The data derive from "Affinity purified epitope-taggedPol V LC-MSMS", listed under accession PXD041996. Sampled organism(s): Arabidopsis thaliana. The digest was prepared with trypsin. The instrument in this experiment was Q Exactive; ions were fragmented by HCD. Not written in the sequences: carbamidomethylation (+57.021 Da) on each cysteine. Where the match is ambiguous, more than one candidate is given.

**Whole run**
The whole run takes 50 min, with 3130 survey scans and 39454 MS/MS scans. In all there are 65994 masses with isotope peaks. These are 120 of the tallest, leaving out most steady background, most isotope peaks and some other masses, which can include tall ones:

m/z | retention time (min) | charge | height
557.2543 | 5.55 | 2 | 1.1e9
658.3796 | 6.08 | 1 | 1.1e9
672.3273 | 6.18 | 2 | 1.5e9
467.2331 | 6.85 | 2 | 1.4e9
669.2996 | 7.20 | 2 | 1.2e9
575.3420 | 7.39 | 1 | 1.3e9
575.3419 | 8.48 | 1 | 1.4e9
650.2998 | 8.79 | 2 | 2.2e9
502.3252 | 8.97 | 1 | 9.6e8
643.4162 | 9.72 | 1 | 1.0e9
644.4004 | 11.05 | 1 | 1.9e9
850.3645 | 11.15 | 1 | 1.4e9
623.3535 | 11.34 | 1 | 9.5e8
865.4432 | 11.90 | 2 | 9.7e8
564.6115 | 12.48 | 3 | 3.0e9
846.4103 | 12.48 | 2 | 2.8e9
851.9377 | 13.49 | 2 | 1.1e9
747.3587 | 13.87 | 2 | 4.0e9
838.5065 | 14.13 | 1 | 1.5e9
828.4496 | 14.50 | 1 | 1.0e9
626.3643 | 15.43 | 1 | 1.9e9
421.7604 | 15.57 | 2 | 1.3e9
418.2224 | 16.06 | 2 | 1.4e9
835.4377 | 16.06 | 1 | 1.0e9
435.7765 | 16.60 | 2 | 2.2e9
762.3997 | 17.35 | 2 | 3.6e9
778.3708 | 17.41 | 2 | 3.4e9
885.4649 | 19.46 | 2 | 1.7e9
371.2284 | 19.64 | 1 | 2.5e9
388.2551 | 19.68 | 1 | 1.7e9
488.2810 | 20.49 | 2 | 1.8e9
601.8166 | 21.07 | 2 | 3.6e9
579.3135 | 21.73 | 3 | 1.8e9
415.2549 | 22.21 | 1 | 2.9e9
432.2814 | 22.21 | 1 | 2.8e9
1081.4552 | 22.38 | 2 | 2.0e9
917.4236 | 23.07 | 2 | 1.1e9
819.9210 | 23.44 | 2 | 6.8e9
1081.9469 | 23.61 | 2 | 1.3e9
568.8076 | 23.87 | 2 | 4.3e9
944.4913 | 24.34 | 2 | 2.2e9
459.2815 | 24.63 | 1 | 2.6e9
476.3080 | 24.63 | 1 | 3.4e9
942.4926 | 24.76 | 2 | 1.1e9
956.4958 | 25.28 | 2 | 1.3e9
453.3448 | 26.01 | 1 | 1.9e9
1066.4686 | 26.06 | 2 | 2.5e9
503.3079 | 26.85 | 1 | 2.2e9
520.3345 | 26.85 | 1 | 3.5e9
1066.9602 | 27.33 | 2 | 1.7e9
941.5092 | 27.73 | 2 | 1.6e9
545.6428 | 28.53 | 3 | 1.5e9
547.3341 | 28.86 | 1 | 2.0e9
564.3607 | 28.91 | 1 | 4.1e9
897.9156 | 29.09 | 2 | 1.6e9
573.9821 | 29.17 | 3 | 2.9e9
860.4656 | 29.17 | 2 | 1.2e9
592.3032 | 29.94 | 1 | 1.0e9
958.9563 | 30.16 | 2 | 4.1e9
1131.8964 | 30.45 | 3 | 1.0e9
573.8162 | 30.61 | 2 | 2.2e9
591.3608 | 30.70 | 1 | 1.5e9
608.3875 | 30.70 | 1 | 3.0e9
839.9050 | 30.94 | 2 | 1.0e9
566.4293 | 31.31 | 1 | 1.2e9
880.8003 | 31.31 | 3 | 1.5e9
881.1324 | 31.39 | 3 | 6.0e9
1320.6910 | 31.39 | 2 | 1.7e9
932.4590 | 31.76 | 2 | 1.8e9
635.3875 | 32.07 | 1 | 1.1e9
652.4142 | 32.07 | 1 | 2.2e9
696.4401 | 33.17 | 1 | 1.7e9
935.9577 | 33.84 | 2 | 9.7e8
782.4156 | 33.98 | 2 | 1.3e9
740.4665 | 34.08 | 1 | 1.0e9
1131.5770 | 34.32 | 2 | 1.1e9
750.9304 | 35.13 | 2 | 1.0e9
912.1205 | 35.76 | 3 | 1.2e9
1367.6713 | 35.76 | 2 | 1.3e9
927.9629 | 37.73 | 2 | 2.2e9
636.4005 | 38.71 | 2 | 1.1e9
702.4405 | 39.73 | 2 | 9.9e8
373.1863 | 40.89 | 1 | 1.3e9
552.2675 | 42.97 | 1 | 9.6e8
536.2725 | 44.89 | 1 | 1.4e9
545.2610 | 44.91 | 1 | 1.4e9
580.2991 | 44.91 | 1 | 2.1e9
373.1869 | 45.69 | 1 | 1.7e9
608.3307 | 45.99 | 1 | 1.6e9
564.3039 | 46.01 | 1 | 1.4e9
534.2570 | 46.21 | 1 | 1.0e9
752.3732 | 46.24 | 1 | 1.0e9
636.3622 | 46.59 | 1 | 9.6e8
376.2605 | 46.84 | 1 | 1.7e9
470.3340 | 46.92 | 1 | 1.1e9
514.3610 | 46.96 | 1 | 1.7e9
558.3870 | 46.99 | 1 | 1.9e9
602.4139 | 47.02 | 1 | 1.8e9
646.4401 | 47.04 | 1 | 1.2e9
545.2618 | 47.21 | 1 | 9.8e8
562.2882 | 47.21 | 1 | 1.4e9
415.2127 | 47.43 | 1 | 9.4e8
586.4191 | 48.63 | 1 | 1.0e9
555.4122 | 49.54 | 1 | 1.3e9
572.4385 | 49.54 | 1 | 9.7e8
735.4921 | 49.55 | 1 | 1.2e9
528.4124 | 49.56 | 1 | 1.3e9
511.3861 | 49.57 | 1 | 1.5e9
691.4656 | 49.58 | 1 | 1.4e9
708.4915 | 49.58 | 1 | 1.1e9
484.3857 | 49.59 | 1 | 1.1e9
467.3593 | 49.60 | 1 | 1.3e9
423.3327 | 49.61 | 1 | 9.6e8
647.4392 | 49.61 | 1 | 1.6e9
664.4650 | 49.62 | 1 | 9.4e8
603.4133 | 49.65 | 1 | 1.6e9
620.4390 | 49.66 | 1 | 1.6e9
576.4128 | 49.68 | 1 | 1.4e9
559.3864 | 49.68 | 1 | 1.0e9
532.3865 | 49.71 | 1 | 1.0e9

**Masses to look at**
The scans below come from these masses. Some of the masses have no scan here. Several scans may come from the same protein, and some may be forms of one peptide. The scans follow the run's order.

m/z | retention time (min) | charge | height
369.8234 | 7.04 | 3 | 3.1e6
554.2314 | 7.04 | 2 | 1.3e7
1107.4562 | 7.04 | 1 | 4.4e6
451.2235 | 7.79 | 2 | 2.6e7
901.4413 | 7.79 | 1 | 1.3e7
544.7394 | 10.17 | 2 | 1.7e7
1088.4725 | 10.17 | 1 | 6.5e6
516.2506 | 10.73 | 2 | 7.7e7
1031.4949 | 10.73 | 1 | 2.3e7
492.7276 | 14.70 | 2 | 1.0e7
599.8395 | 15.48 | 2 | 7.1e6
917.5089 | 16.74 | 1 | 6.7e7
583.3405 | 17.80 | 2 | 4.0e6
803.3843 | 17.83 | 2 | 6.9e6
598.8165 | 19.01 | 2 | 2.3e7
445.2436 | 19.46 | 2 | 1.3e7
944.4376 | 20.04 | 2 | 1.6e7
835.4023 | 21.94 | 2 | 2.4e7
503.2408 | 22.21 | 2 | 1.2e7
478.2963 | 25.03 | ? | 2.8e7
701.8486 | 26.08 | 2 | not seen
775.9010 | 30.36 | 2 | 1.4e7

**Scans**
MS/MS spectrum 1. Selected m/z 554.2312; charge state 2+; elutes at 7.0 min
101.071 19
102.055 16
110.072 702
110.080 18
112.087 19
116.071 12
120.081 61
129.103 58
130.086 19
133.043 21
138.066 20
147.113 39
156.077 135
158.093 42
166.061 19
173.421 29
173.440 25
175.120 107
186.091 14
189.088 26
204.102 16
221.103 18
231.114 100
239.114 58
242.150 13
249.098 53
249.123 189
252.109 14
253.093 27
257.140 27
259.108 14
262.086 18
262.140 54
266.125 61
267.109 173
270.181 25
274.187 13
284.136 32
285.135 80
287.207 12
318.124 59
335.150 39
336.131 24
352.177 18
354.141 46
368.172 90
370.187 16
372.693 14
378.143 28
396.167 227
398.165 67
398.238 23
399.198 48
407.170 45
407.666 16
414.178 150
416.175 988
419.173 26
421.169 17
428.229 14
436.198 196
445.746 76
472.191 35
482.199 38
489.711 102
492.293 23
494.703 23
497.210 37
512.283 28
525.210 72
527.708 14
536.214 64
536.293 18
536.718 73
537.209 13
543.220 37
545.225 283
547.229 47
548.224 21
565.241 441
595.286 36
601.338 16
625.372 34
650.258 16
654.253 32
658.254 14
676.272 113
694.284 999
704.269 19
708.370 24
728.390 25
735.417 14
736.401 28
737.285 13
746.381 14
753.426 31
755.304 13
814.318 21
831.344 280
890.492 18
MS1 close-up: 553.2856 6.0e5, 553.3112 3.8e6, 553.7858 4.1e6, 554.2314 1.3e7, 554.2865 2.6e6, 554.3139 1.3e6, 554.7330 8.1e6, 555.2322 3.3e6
Candidate peptides: {"EFHEETCR": "confident, 99%"}
Source protein: Asparagine synthetase [glutamine-hydrolyzing] 3 (ASN3, Q9LFU1) (or a close relative)
Labelled peaks:
- 102.055: a1+
- 110.072: imm. H
- 112.087: imm. R-NH3
- 120.081: imm. F
- 133.043: imm. C(cam)
- 158.093: y1-NH3+
- 175.120: y1+
- 239.114: internal HE-CO
- 249.098: internal HE-H2O
- 249.123: a2+
- 257.140: internal FH-CO
- 259.108: b2-H2O+
- 262.086: internal TC
- 267.109: internal HE
- 285.135: internal FH
- 318.124: y2-NH3+
- 335.150: y2+
- 396.167: b3-H2O+
- 407.170: y6-H2O++
- 407.666: y6-NH3++
- 414.178: b3+
- 416.175: y6++
- 419.173: y3-NH3+
- 436.198: y3+
- 489.711: y7++
- 525.210: b4-H2O+
- 543.220: b4+
- 545.225: precursor-H2O++
- 547.229: y4-H2O+
- 565.241: y4+
- 654.253: b5-H2O+
- 676.272: y5-H2O+
- 694.284: y5+
- 755.304: b6-H2O+
- 814.318: y6-NH3+
- 831.344: y6+

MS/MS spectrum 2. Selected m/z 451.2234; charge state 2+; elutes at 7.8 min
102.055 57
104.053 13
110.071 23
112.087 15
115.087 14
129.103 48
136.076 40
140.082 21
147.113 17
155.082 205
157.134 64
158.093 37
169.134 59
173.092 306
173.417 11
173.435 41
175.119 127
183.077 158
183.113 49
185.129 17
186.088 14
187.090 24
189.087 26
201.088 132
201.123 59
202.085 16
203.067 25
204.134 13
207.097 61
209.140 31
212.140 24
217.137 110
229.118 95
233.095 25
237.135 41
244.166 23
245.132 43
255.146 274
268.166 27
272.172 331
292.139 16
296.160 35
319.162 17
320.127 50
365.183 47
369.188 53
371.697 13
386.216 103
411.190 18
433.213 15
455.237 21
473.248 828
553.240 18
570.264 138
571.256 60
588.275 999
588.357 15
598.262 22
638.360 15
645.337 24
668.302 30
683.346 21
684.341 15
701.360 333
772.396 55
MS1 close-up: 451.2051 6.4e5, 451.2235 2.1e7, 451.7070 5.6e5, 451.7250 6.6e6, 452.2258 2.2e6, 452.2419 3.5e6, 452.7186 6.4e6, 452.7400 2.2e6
Candidate peptides: {"EALDSNPR": "confident, 99%"}
Source protein: Delta-aminolevulinic acid dehydratase 1, chloroplastic (HEMB1, Q9SFH9)
Labelled peaks:
- 102.055: a1+
- 112.087: imm. R-NH3
- 157.134: internal AL-CO
- 158.093: y1-NH3+
- 173.092: a2+
- 175.119: y1+
- 183.077: b2-H2O+
- 185.129: internal AL
- 201.088: b2+
- 201.123: internal LD-CO
- 202.085: internal SN
- 203.067: internal DS
- 229.118: internal LD
- 255.146: y2-NH3+
- 272.172: y2+
- 296.160: b3-H2O+
- 369.188: y3-NH3+
- 386.216: y3+
- 411.190: b4-H2O+
- 455.237: y4-H2O+
- 473.248: y4+
- 570.264: y5-H2O+
- 588.275: y5+
- 683.346: y6-H2O+
- 701.360: y6+
- 772.396: y7+

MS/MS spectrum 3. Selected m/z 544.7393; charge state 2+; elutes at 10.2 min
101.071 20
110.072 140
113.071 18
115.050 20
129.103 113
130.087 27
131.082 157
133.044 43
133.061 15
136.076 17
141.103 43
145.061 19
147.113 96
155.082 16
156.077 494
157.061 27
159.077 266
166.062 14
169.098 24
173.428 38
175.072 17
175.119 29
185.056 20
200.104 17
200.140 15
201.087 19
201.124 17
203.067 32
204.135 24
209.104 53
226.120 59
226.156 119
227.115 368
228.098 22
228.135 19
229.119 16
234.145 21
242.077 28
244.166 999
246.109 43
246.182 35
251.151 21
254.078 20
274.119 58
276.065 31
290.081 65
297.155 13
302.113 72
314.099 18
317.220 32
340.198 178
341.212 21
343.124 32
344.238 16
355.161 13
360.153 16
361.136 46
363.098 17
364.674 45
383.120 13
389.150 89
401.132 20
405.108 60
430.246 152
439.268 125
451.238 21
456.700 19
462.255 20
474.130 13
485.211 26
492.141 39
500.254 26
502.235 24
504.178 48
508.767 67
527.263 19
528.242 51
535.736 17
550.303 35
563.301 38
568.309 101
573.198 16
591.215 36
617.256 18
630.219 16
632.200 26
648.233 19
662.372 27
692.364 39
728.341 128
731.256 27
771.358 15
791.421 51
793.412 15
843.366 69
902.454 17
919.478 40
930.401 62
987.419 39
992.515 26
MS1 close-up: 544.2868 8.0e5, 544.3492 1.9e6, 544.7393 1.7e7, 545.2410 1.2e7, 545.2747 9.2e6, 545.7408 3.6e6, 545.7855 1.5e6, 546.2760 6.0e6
Candidate peptides: {"TGSDCEVIAH": "confident, 99%"}
Source protein: Asparagine synthetase [glutamine-hydrolyzing] 3 (ASN3, Q9LFU1) (or a close relative)
Labelled peaks:
- 110.072: imm. H
- 131.082: a2+
- 133.044: imm. C(cam)
- 145.061: internal GS
- 156.077: y1+
- 159.077: b2+
- 175.072: internal SD-CO
- 185.056: internal SD-H2O
- 201.124: internal EV-CO
- 203.067: internal SD
- 209.104: y2-H2O+
- 227.115: y2+
- 228.098: b3-H2O+
- 229.119: internal EV
- 246.109: b3+
- 276.065: internal DC
- 290.081: internal CE
- 340.198: y3+
- 343.124: b4-H2O+
- 361.136: b4+
- 363.098: internal SDC
- 364.674: y6++
- 389.150: internal CEV
- 405.108: internal DCE
- 439.268: y4+
- 456.700: y8-H2O++
- 485.211: y9-H2O++
- 492.141: internal SDCE
- 502.235: internal CEVI
- 504.178: internal DCEV
- 535.736: precursor-H2O++
- 550.303: y5-H2O+
- 568.309: y5+
- 632.200: b6-H2O+
- 728.341: y6+
- 843.366: y7+
- 930.401: y8+
- 987.419: y9+

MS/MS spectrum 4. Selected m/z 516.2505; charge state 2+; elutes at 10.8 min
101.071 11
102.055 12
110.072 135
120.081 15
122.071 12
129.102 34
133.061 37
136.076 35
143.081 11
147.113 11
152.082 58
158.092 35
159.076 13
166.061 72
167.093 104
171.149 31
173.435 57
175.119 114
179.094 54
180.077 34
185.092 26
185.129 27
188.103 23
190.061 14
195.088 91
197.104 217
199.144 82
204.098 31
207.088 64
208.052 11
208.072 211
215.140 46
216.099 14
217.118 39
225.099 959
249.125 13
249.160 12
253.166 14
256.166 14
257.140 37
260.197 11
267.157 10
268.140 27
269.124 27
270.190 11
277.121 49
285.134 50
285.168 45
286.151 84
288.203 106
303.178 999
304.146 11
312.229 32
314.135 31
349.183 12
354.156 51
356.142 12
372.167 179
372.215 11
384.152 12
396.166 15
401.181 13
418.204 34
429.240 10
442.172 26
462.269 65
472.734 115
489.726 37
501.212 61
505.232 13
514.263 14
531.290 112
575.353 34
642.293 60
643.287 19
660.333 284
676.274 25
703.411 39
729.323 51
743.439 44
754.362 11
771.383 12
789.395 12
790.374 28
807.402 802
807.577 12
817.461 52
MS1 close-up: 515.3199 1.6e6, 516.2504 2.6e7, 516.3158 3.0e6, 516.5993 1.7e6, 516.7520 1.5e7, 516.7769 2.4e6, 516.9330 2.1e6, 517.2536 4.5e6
Candidate peptides: {"SHFELDQR": "confident, 99%"}
Source protein: DNA-directed RNA polymerases II and V subunit 8A (NRPB8A, O81097) (or a close relative)
Labelled peaks:
- 101.071: imm. Q
- 102.055: imm. E
- 110.072: imm. H
- 120.081: imm. F
- 158.092: y1-NH3+
- 175.119: y1+
- 197.104: a2+
- 207.088: b2-H2O+
- 225.099: b2+
- 249.125: internal FE-CO
- 257.140: y4-H2O++
- 277.121: internal FE
- 285.134: internal HF
- 285.168: y2-H2O+
- 286.151: y2-NH3+
- 303.178: y2+
- 354.156: b3-H2O+
- 372.167: b3+
- 401.181: y3-NH3+
- 418.204: y3+
- 472.734: y7++
- 501.212: b4+
- 505.232: internal FELD
- 514.263: y4-NH3+
- 531.290: y4+
- 660.333: y5+
- 729.323: b6+
- 789.395: y6-H2O+
- 790.374: y6-NH3+
- 807.402: y6+

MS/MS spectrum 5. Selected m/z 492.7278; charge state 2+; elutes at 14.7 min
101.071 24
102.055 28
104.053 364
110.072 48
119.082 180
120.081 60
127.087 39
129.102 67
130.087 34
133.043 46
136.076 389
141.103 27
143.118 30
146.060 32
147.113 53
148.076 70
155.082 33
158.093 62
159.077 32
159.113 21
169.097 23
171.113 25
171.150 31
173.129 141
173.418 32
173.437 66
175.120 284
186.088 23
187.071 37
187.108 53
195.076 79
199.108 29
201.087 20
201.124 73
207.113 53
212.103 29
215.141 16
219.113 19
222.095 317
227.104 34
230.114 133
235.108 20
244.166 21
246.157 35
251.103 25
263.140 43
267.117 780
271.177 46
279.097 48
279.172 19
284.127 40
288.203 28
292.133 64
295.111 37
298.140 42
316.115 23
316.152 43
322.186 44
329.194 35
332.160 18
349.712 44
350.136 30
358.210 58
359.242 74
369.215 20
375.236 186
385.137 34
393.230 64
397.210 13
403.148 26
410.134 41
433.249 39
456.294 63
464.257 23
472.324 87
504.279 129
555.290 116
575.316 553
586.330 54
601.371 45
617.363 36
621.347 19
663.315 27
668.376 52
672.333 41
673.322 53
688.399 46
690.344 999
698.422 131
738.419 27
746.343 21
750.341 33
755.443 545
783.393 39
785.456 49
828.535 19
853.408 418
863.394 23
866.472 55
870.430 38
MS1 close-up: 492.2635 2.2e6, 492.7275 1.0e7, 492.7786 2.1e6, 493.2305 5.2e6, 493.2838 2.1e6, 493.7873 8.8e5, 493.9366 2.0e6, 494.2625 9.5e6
Candidate peptides: {"MYDAESLR": "confident, 99%"}
Source protein: V-type proton ATPase subunit c''1 (VHA-c''1, Q9SZY7) (or a close relative)
Labelled peaks:
- 102.055: imm. E
- 104.053: imm. M
- 136.076: imm. Y
- 158.093: y1-NH3+
- 159.077: internal DA-CO
- 173.129: internal SL-CO
- 175.120: y1+
- 187.071: internal DA
- 201.087: internal AE
- 201.124: internal SL
- 251.103: internal YD-CO
- 267.117: a2+
- 271.177: y2-NH3+
- 279.097: internal YD
- 288.203: y2+
- 295.111: b2+
- 316.115: internal DAE
- 350.136: internal YDA
- 358.210: y3-NH3+
- 375.236: y3+
- 403.148: internal DAES
- 410.134: b3+
- 504.279: y4+
- 575.316: y5+
- 672.333: y6-H2O+
- 673.322: y6-NH3+
- 690.344: y6+
- 853.408: y7+

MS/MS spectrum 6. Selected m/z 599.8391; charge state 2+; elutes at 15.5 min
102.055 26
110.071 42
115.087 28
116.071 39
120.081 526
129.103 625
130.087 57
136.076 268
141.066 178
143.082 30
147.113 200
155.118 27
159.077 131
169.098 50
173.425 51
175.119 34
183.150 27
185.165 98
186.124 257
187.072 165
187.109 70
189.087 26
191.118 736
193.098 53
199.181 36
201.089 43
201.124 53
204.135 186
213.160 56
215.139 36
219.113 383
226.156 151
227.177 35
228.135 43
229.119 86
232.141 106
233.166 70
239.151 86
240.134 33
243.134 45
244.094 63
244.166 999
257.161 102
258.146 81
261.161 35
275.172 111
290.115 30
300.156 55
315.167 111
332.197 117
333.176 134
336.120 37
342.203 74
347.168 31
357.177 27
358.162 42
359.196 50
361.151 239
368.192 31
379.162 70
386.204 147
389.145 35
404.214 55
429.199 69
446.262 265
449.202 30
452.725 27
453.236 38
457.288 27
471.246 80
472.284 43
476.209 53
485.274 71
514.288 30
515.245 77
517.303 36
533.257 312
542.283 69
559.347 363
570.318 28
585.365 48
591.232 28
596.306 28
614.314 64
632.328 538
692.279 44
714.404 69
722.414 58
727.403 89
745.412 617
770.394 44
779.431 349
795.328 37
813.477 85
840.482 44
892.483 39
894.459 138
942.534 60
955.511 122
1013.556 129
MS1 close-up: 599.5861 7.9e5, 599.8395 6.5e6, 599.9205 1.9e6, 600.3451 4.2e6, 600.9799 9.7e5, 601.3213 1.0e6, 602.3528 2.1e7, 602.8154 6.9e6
Candidate peptides: {"GKAEVELLDPK": "confident, 99%"}
Source protein: DNA gyrase subunit A, chloroplastic/mitochondrial (GYRA, Q9CAF6)
Labelled peaks:
- 102.055: imm. E
- 129.103: y1-H2O+
- 130.087: y1-NH3+
- 147.113: y1+
- 169.098: b2-NH3+
- 186.124: b2+
- 226.156: y2-H2O+
- 239.151: b3-H2O+
- 240.134: b3-NH3+
- 244.166: y2+
- 257.161: b3+
- 300.156: internal AEV
- 342.203: internal VEL
- 358.162: internal EVE
- 359.196: y3+
- 368.192: b4-H2O+
- 386.204: b4+
- 429.199: internal AEVE
- 471.246: internal EVEL
- 472.284: y4+
- 485.274: b5+
- 585.365: y5+
- 596.306: b6-H2O+
- 614.314: b6+
- 714.404: y6+
- 727.403: b7+
- 813.477: y7+
- 840.482: b8+
- 955.511: b9+
- 1013.556: y9+

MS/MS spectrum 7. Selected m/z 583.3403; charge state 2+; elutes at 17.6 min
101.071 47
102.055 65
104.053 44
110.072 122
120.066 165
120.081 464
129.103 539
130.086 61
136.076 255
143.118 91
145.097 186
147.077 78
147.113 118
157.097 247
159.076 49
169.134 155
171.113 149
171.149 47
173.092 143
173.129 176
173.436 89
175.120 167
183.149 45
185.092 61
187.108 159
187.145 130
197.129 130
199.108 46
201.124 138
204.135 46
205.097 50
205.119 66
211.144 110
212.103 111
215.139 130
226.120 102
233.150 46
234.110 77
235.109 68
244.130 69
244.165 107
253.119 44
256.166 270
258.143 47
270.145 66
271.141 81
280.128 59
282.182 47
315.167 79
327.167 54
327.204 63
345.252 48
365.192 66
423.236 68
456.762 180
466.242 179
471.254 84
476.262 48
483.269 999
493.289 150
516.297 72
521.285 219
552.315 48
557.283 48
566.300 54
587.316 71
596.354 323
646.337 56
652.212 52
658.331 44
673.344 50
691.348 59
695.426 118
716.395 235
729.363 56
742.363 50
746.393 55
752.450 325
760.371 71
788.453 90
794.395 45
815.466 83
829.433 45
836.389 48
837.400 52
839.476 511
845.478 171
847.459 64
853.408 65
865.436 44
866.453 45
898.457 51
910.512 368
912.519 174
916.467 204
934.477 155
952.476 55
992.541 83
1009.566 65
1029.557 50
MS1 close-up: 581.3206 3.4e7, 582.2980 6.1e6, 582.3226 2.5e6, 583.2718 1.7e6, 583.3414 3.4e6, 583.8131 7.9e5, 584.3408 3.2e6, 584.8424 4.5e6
Candidate peptides: {"GVVASGVLPPNR": "confident, 99%"}
Source protein: Pyrroline-5-carboxylate reductase (PROC1, P54904)
Labelled peaks:
- 129.103: a2+
- 157.097: b2+
- 175.120: y1+
- 226.120: internal SGV-H2O
- 244.130: internal SGV
- 256.166: b3+
- 315.167: internal VASG
- 327.204: b4+
- 466.242: y4-NH3+
- 471.254: b6+
- 483.269: y4+
- 552.315: b7-H2O+
- 596.354: y5+
- 695.426: y6+
- 752.450: y7+
- 839.476: y8+
- 910.512: y9+

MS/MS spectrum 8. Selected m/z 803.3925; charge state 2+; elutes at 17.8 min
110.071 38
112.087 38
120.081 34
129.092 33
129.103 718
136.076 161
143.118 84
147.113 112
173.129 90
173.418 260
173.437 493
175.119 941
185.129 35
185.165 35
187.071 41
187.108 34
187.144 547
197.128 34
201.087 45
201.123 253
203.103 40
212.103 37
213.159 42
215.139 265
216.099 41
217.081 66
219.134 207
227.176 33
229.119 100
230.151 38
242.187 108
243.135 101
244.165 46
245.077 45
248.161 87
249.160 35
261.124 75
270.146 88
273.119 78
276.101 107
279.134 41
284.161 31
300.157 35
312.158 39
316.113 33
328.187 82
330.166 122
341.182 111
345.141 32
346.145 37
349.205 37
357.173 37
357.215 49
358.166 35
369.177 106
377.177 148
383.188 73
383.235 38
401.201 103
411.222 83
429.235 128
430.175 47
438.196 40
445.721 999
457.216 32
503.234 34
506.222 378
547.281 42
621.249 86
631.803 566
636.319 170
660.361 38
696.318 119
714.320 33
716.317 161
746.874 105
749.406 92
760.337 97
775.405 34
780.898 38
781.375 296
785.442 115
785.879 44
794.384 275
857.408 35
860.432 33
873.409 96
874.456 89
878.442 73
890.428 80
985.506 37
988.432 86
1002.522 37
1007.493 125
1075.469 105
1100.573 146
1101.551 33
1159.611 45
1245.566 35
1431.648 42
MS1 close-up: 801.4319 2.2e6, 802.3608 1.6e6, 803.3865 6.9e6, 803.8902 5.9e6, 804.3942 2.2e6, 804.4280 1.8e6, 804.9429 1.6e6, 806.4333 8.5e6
Candidate peptides: {"TLEGISDIRDESDR": "confident, 99%"}
Source protein: DNA gyrase subunit A, chloroplastic/mitochondrial (GYRA, Q9CAF6)
Labelled peaks:
- 112.087: imm. R-NH3
- 173.129: internal IS-CO
- 175.119: y1+
- 187.071: internal EG
- 187.144: a2+
- 197.128: b2-H2O+
- 201.123: internal IS
- 215.139: b2+
- 217.081: internal ES
- 229.119: internal DI
- 243.135: internal LE
- 245.077: internal DE
- 273.119: y2-NH3+
- 300.157: internal LEG
- 377.177: y3+
- 383.188: b4-H2O+
- 401.201: b4+
- 429.235: internal ISDI
- 445.721: y7++
- 503.234: y8++
- 506.222: y4+
- 621.249: y5+
- 631.803: y11++
- 696.318: y12++
- 794.384: precursor-H2O++
- 873.409: y7-NH3+
- 890.428: y7+
- 988.432: y8-NH3+
- 1075.469: y9-NH3+
- 1100.573: b10+
- 1245.566: y11-NH3+
- 1431.648: b13+

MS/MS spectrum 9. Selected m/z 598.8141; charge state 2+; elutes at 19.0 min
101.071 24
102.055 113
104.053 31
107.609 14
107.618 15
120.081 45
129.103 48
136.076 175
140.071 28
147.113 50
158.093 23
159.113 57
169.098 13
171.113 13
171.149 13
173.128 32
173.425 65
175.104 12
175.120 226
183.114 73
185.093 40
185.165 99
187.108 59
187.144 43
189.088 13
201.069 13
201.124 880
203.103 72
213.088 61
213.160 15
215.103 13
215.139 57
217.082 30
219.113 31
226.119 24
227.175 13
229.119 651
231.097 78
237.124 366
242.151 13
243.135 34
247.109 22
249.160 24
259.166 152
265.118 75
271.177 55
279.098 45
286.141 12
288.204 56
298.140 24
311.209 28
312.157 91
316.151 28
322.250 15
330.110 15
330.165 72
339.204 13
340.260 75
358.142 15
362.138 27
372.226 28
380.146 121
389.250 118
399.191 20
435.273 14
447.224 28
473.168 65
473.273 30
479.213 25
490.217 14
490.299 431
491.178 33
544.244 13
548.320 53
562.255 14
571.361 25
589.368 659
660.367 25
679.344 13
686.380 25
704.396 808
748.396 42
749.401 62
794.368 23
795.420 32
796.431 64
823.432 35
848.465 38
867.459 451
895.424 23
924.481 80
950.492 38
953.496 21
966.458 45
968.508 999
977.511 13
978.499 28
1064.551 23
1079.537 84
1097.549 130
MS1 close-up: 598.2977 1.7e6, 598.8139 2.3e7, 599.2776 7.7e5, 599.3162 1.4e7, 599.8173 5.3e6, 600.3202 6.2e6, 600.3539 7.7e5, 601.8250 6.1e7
Candidate peptides: {"VETYDVTTIR": "confident, 99%"}
Source protein: Asparagine synthetase [glutamine-hydrolyzing] 3 (ASN3, Q9LFU1) (or a close relative)
Labelled peaks:
- 102.055: imm. E
- 136.076: imm. Y
- 158.093: y1-NH3+
- 175.120: y1+
- 185.093: internal TT-H2O
- 187.108: internal DV-CO
- 187.144: internal TI-CO
- 201.124: a2+
- 203.103: internal TT
- 213.088: internal ET-H2O
- 215.103: internal DV
- 215.139: internal TI
- 229.119: b2+
- 231.097: internal ET
- 237.124: internal TY-CO
- 247.109: internal TY-H2O
- 265.118: internal TY
- 271.177: y2-NH3+
- 279.098: internal YD
- 288.204: y2+
- 298.140: internal DVT-H2O
- 312.157: b3-H2O+
- 316.151: internal DVT
- 330.165: b3+
- 362.138: internal TYD-H2O
- 372.226: y3-NH3+
- 380.146: internal TYD
- 389.250: y3+
- 473.273: y4-NH3+
- 479.213: internal TYDV
- 490.299: y4+
- 571.361: y5-H2O+
- 589.368: y5+
- 686.380: y6-H2O+
- 704.396: y6+
- 867.459: y7+
- 950.492: y8-H2O+
- 968.508: y8+
- 1079.537: y9-H2O+
- 1097.549: y9+

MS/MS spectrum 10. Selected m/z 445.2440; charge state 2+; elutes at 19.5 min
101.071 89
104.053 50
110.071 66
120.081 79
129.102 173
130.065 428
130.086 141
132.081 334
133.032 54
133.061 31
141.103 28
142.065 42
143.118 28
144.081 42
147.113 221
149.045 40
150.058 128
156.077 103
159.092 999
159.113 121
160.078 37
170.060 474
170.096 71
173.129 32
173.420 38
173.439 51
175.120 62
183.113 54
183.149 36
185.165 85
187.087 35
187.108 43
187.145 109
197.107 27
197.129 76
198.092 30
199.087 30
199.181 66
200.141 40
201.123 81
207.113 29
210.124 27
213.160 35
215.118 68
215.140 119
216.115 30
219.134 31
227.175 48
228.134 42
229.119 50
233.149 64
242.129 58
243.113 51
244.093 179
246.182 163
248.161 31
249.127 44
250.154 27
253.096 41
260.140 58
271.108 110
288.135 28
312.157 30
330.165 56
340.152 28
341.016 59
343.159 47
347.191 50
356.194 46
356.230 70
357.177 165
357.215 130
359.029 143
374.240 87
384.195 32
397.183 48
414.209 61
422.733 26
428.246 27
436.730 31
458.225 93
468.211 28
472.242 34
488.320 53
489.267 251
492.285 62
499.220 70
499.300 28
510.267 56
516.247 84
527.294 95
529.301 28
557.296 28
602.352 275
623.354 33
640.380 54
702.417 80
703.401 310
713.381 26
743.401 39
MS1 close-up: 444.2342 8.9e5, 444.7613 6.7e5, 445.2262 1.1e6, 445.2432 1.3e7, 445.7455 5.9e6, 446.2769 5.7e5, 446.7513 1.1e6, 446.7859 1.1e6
Candidate peptides: {"WTLDQVK": "confident, 99%"}
Source protein: Thiosulfate/3-mercaptopyruvate sulfurtransferase 1, mitochondrial (STR1, O64530)
Labelled peaks:
- 101.071: imm. Q
- 129.102: y1-H2O+
- 130.086: y1-NH3+
- 147.113: y1+
- 159.092: imm. W
- 246.182: y2+
- 260.140: a2+
- 288.135: b2+
- 312.157: internal TLD-H2O
- 330.165: internal TLD
- 343.159: internal DQV
- 356.230: y3-H2O+
- 357.177: internal LDQ
- 357.215: y3-NH3+
- 374.240: y3+
- 436.730: precursor-NH3++
- 458.225: internal TLDQ
- 472.242: y4-NH3+
- 489.267: y4+
- 516.247: b4+
- 602.352: y5+
- 703.401: y6+

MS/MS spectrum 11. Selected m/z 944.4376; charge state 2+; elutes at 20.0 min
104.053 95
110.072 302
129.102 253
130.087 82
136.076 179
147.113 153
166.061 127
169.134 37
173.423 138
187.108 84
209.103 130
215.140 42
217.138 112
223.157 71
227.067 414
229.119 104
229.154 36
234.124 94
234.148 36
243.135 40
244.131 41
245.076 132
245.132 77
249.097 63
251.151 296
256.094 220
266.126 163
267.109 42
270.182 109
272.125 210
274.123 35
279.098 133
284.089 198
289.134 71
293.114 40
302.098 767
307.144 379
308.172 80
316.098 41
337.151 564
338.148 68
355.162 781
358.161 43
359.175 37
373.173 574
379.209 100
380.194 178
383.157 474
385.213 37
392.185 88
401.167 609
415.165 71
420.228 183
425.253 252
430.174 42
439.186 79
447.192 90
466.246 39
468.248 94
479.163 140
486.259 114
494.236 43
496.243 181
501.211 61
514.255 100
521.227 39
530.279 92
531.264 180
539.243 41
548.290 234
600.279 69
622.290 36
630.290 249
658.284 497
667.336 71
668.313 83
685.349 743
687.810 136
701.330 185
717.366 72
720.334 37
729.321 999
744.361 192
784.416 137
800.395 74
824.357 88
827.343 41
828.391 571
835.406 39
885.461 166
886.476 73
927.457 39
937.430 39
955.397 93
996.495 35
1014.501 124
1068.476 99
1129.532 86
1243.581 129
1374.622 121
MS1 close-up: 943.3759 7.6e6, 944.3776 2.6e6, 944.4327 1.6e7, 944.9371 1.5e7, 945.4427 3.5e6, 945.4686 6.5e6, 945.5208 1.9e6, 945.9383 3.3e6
Candidate peptides: {"EDGVIMNDETVHQLCK": "confident, 99%"}
Source protein: Delta-aminolevulinic acid dehydratase 1, chloroplastic (HEMB1, Q9SFH9)
Labelled peaks:
- 104.053: imm. M
- 110.072: imm. H
- 129.102: y1-H2O+
- 130.087: y1-NH3+
- 147.113: y1+
- 227.067: b2-H2O+
- 245.076: b2+
- 270.182: internal GVI
- 272.125: internal DGV
- 284.089: b3-H2O+
- 289.134: y2-H2O+
- 302.098: b3+
- 307.144: y2+
- 359.175: internal IMN
- 373.173: a4+
- 379.209: internal HQL
- 383.157: b4-H2O+
- 401.167: b4+
- 420.228: y3+
- 486.259: a5+
- 496.243: b5-H2O+
- 514.255: b5+
- 530.279: y4-H2O+
- 531.264: y4-NH3+
- 539.243: internal HQLC
- 548.290: y4+
- 622.290: y10++
- 668.313: y5-NH3+
- 685.349: y5+
- 687.810: y11++
- 744.361: y12++
- 784.416: y6+
- 885.461: y7+
- 996.495: y8-H2O+
- 1014.501: y8+
- 1129.532: y9+
- 1243.581: y10+
- 1374.622: y11+

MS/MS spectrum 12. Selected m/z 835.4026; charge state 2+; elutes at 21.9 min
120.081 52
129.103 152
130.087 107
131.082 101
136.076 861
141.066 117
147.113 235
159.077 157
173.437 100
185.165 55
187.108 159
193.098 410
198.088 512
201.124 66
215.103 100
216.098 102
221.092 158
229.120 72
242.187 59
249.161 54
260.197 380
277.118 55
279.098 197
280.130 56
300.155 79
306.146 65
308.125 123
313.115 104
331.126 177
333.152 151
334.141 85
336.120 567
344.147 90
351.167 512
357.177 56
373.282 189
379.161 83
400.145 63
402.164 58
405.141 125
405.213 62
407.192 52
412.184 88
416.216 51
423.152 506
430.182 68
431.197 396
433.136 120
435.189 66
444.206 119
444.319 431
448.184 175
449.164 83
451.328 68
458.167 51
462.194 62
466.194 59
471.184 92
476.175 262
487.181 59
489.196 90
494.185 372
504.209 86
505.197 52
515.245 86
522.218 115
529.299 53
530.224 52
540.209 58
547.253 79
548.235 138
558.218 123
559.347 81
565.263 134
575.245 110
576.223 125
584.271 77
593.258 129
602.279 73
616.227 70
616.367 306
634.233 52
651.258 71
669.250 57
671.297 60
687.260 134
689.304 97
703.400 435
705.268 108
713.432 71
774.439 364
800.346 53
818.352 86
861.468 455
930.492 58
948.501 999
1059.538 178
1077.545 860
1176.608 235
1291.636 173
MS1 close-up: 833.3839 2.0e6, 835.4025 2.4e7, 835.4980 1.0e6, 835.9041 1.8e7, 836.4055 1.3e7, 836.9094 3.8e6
Candidate peptides: {"ASGYDVESSASGDAILK": "confident, 99%"}
Source protein: Thiosulfate/3-mercaptopyruvate sulfurtransferase 1, mitochondrial (STR1, O64530)
Labelled peaks:
- 129.103: y1-H2O+
- 130.087: y1-NH3+
- 131.082: a2+
- 136.076: imm. Y
- 141.066: b2-H2O+
- 147.113: y1+
- 159.077: b2+
- 187.108: internal DV-CO
- 193.098: internal GY-CO
- 198.088: b3-H2O+
- 201.124: internal VE-CO
- 215.103: internal DV
- 216.098: b3+
- 221.092: internal GY
- 229.120: internal VE
- 242.187: y2-H2O+
- 260.197: y2+
- 279.098: internal YD
- 300.155: internal DAI
- 308.125: internal SGY
- 331.126: internal ASGD
- 336.120: internal GYD
- 344.147: internal DVE
- 351.167: a4+
- 357.177: internal GDAI
- 373.282: y3+
- 379.161: b4+
- 423.152: internal SGYD
- 435.189: internal GYDV
- 444.319: y4+
- 466.194: a5+
- 476.175: b5-H2O+
- 494.185: b5+
- 559.347: y5+
- 565.263: a6+
- 575.245: b6-H2O+
- 593.258: b6+
- 616.367: y6+
- 703.400: y7+
- 774.439: y8+
- 861.468: y9+
- 930.492: y10-H2O+
- 948.501: y10+
- 1059.538: y11-H2O+
- 1077.545: y11+
- 1176.608: y12+
- 1291.636: y13+

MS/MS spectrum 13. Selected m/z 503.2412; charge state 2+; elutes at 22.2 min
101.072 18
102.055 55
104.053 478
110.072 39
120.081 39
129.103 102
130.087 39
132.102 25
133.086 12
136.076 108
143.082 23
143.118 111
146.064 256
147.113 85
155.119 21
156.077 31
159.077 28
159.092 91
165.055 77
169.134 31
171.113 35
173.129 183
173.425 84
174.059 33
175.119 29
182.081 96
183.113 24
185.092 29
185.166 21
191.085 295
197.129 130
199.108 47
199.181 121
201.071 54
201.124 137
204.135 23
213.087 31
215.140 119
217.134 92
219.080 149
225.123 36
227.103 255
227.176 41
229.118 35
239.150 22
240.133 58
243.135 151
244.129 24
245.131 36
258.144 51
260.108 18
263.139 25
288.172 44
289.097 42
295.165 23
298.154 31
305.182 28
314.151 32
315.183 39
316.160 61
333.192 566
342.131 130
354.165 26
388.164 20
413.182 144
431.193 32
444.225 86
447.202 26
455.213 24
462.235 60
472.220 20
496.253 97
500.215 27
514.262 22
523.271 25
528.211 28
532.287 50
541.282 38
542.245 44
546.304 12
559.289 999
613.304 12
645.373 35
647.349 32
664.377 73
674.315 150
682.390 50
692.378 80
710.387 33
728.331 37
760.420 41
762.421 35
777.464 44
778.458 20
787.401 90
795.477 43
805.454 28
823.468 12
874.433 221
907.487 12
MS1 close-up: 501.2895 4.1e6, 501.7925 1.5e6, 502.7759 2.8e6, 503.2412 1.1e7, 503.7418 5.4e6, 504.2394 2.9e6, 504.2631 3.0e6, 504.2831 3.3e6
Candidate peptides: {"MSIDPEWK": "confident, 99%"}
Source protein: Asparagine synthetase [glutamine-hydrolyzing] 3 (ASN3, Q9LFU1) (or a close relative)
Labelled peaks:
- 102.055: imm. E
- 104.053: imm. M
- 129.103: y1-H2O+
- 130.087: y1-NH3+
- 147.113: y1+
- 159.092: imm. W
- 173.129: internal SI-CO
- 183.113: internal SI-H2O
- 185.092: internal DP-CO
- 191.085: a2+
- 199.108: internal PE-CO
- 201.071: b2-H2O+
- 201.124: internal SI
- 213.087: internal DP
- 219.080: b2+
- 227.103: internal PE
- 229.118: internal ID
- 314.151: b3-H2O+
- 315.183: y2-H2O+
- 333.192: y2+
- 342.131: internal DPE
- 413.182: internal PEW
- 444.225: y3-H2O+
- 455.213: internal IDPE
- 462.235: y3+
- 528.211: internal DPEW
- 541.282: y4-H2O+
- 559.289: y4+
- 674.315: y5+
- 787.401: y6+
- 874.433: y7+

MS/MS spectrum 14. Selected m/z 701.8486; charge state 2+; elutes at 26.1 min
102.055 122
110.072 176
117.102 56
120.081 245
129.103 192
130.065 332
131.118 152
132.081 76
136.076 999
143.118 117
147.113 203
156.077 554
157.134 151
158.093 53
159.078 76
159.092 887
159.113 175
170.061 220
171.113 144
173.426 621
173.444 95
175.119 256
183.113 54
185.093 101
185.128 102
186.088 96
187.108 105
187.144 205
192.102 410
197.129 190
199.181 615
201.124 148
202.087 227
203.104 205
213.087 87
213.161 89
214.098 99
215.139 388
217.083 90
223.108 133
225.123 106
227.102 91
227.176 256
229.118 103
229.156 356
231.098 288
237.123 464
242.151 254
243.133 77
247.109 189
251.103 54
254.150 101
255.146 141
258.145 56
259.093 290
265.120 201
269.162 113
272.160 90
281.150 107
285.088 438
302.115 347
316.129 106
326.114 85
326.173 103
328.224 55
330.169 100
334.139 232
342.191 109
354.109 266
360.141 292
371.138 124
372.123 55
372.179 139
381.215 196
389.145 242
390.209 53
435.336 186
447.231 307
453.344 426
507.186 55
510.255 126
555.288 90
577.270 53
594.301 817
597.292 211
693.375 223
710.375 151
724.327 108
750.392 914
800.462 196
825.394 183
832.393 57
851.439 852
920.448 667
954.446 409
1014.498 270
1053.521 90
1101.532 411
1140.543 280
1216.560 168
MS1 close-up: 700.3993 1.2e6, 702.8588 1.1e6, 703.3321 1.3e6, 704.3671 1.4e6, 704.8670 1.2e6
Candidate peptides: {"LITENASEEFLH": "doubtful, 35%"}
Source protein: Methionine S-methyltransferase (MMT1, Q9LTB2), if the peptide is right
Labelled peaks:
- 102.055: imm. E
- 110.072: imm. H
- 120.081: imm. F
- 156.077: y1+
- 199.181: a2+
- 227.176: b2+
- 269.162: y2+
- 328.224: b3+
- 832.393: y7+

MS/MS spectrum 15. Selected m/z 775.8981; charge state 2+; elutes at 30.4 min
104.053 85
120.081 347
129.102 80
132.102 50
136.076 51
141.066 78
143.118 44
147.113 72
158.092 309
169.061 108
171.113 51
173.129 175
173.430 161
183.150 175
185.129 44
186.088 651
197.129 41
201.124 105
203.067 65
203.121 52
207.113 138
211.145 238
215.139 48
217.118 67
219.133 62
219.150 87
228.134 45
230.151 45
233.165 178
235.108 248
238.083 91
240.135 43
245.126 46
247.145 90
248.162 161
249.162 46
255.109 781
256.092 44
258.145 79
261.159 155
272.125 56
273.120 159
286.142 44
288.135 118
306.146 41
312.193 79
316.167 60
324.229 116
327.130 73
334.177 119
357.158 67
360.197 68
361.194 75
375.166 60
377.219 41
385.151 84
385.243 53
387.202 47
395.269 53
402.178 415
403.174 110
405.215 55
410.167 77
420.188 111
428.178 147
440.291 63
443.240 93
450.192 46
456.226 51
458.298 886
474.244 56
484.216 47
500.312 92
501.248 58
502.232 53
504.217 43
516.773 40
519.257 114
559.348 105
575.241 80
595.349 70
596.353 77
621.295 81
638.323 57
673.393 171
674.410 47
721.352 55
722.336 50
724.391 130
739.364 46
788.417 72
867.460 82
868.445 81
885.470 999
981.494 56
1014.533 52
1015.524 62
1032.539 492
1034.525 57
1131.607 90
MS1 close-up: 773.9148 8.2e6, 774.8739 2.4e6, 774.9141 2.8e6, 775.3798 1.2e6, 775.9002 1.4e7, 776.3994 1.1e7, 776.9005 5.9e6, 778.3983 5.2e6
Candidate peptides: {"NASFVFPDNTPLTK": "confident, 99%"}
Source protein: Asparagine synthetase [glutamine-hydrolyzing] 3 (ASN3, Q9LFU1) (or a close relative)
Labelled peaks:
- 120.081: imm. F
- 129.102: y1-H2O+
- 147.113: y1+
- 158.092: a2+
- 169.061: b2-NH3+
- 183.150: internal PL-CO
- 186.088: b2+
- 197.129: internal LT-H2O
- 207.113: internal SF-CO
- 211.145: internal PL
- 215.139: internal LT
- 219.150: internal FV-CO
- 230.151: y2-H2O+
- 235.108: internal SF
- 245.126: a3+
- 247.145: internal FV
- 248.162: y2+
- 255.109: b3-H2O+
- 256.092: b3-NH3+
- 273.120: b3+
- 288.135: internal ASF-H2O
- 306.146: internal ASF
- 312.193: internal TPL
- 316.167: internal SFV-H2O
- 327.130: internal PDN
- 334.177: internal SFV
- 402.178: b4-H2O+
- 405.215: internal ASFV
- 420.188: b4+
- 428.178: internal PDNT
- 440.291: y4-H2O+
- 443.240: y8++
- 458.298: y4+
- 501.248: b5-H2O+
- 502.232: b5-NH3+
- 516.773: y9++
- 519.257: b5+
- 559.348: y5+
- 673.393: y6+
- 788.417: y7+
- 867.460: y8-H2O+
- 868.445: y8-NH3+
- 885.470: y8+
- 1014.533: y9-H2O+
- 1032.539: y9+
- 1131.607: y10+

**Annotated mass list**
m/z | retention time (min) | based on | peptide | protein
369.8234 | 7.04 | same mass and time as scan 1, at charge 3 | EFHEETCR | ASN3 (or a close relative)
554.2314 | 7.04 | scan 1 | EFHEETCR | ASN3 (or a close relative)
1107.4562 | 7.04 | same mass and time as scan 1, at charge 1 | EFHEETCR | ASN3 (or a close relative)
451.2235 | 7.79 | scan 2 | EALDSNPR | HEMB1
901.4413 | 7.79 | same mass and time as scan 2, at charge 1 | EALDSNPR | HEMB1
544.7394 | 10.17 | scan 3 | TGSDCEVIAH | ASN3 (or a close relative)
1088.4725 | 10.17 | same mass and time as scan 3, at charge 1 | TGSDCEVIAH | ASN3 (or a close relative)
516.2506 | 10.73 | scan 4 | SHFELDQR | NRPB8A (or a close relative)
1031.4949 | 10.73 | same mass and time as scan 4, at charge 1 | SHFELDQR | NRPB8A (or a close relative)
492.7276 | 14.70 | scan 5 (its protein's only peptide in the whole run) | MYDAESLR | VHA-c''1 (or a close relative) (rests on one peptide)
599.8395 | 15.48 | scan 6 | GKAEVELLDPK | GYRA
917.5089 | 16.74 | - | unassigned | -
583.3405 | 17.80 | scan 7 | GVVASGVLPPNR | PROC1
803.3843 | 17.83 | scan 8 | TLEGISDIRDESDR | GYRA
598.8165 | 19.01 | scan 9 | VETYDVTTIR | ASN3 (or a close relative)
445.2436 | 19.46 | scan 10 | WTLDQVK | STR1
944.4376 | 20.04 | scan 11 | EDGVIMNDETVHQLCK | HEMB1
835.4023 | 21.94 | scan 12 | ASGYDVESSASGDAILK | STR1
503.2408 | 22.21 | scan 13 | MSIDPEWK | ASN3 (or a close relative)
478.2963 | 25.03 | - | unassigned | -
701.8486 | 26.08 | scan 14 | LITENASEEFLH (only a guess) | MMT1, if the peptide is right
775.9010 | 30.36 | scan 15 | NASFVFPDNTPLTK | ASN3 (or a close relative)

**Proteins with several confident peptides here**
- Scans 1, 3, 9, 13 and 15: 5 peptides of Asparagine synthetase [glutamine-hydrolyzing] 3 (ASN3, Q9LFU1). These scans cover residues 95-104, 310-319, 363-370, 408-415 and 480-493 of its 578 residues. Each could also come from a close relative.
- Scans 2 and 11: 2 peptides of Delta-aminolevulinic acid dehydratase 1, chloroplastic (HEMB1, Q9SFH9). These scans cover residues 237-252 and 309-316 of its 430 residues.
- Scans 6 and 8: 2 peptides of DNA gyrase subunit A, chloroplastic/mitochondrial (GYRA, Q9CAF6). These scans cover residues 338-348 and 380-393 of its 950 residues.
- Scans 10 and 12: 2 peptides of Thiosulfate/3-mercaptopyruvate sulfurtransferase 1, mitochondrial (STR1, O64530). These scans cover residues 201-217 and 249-255 of its 379 residues.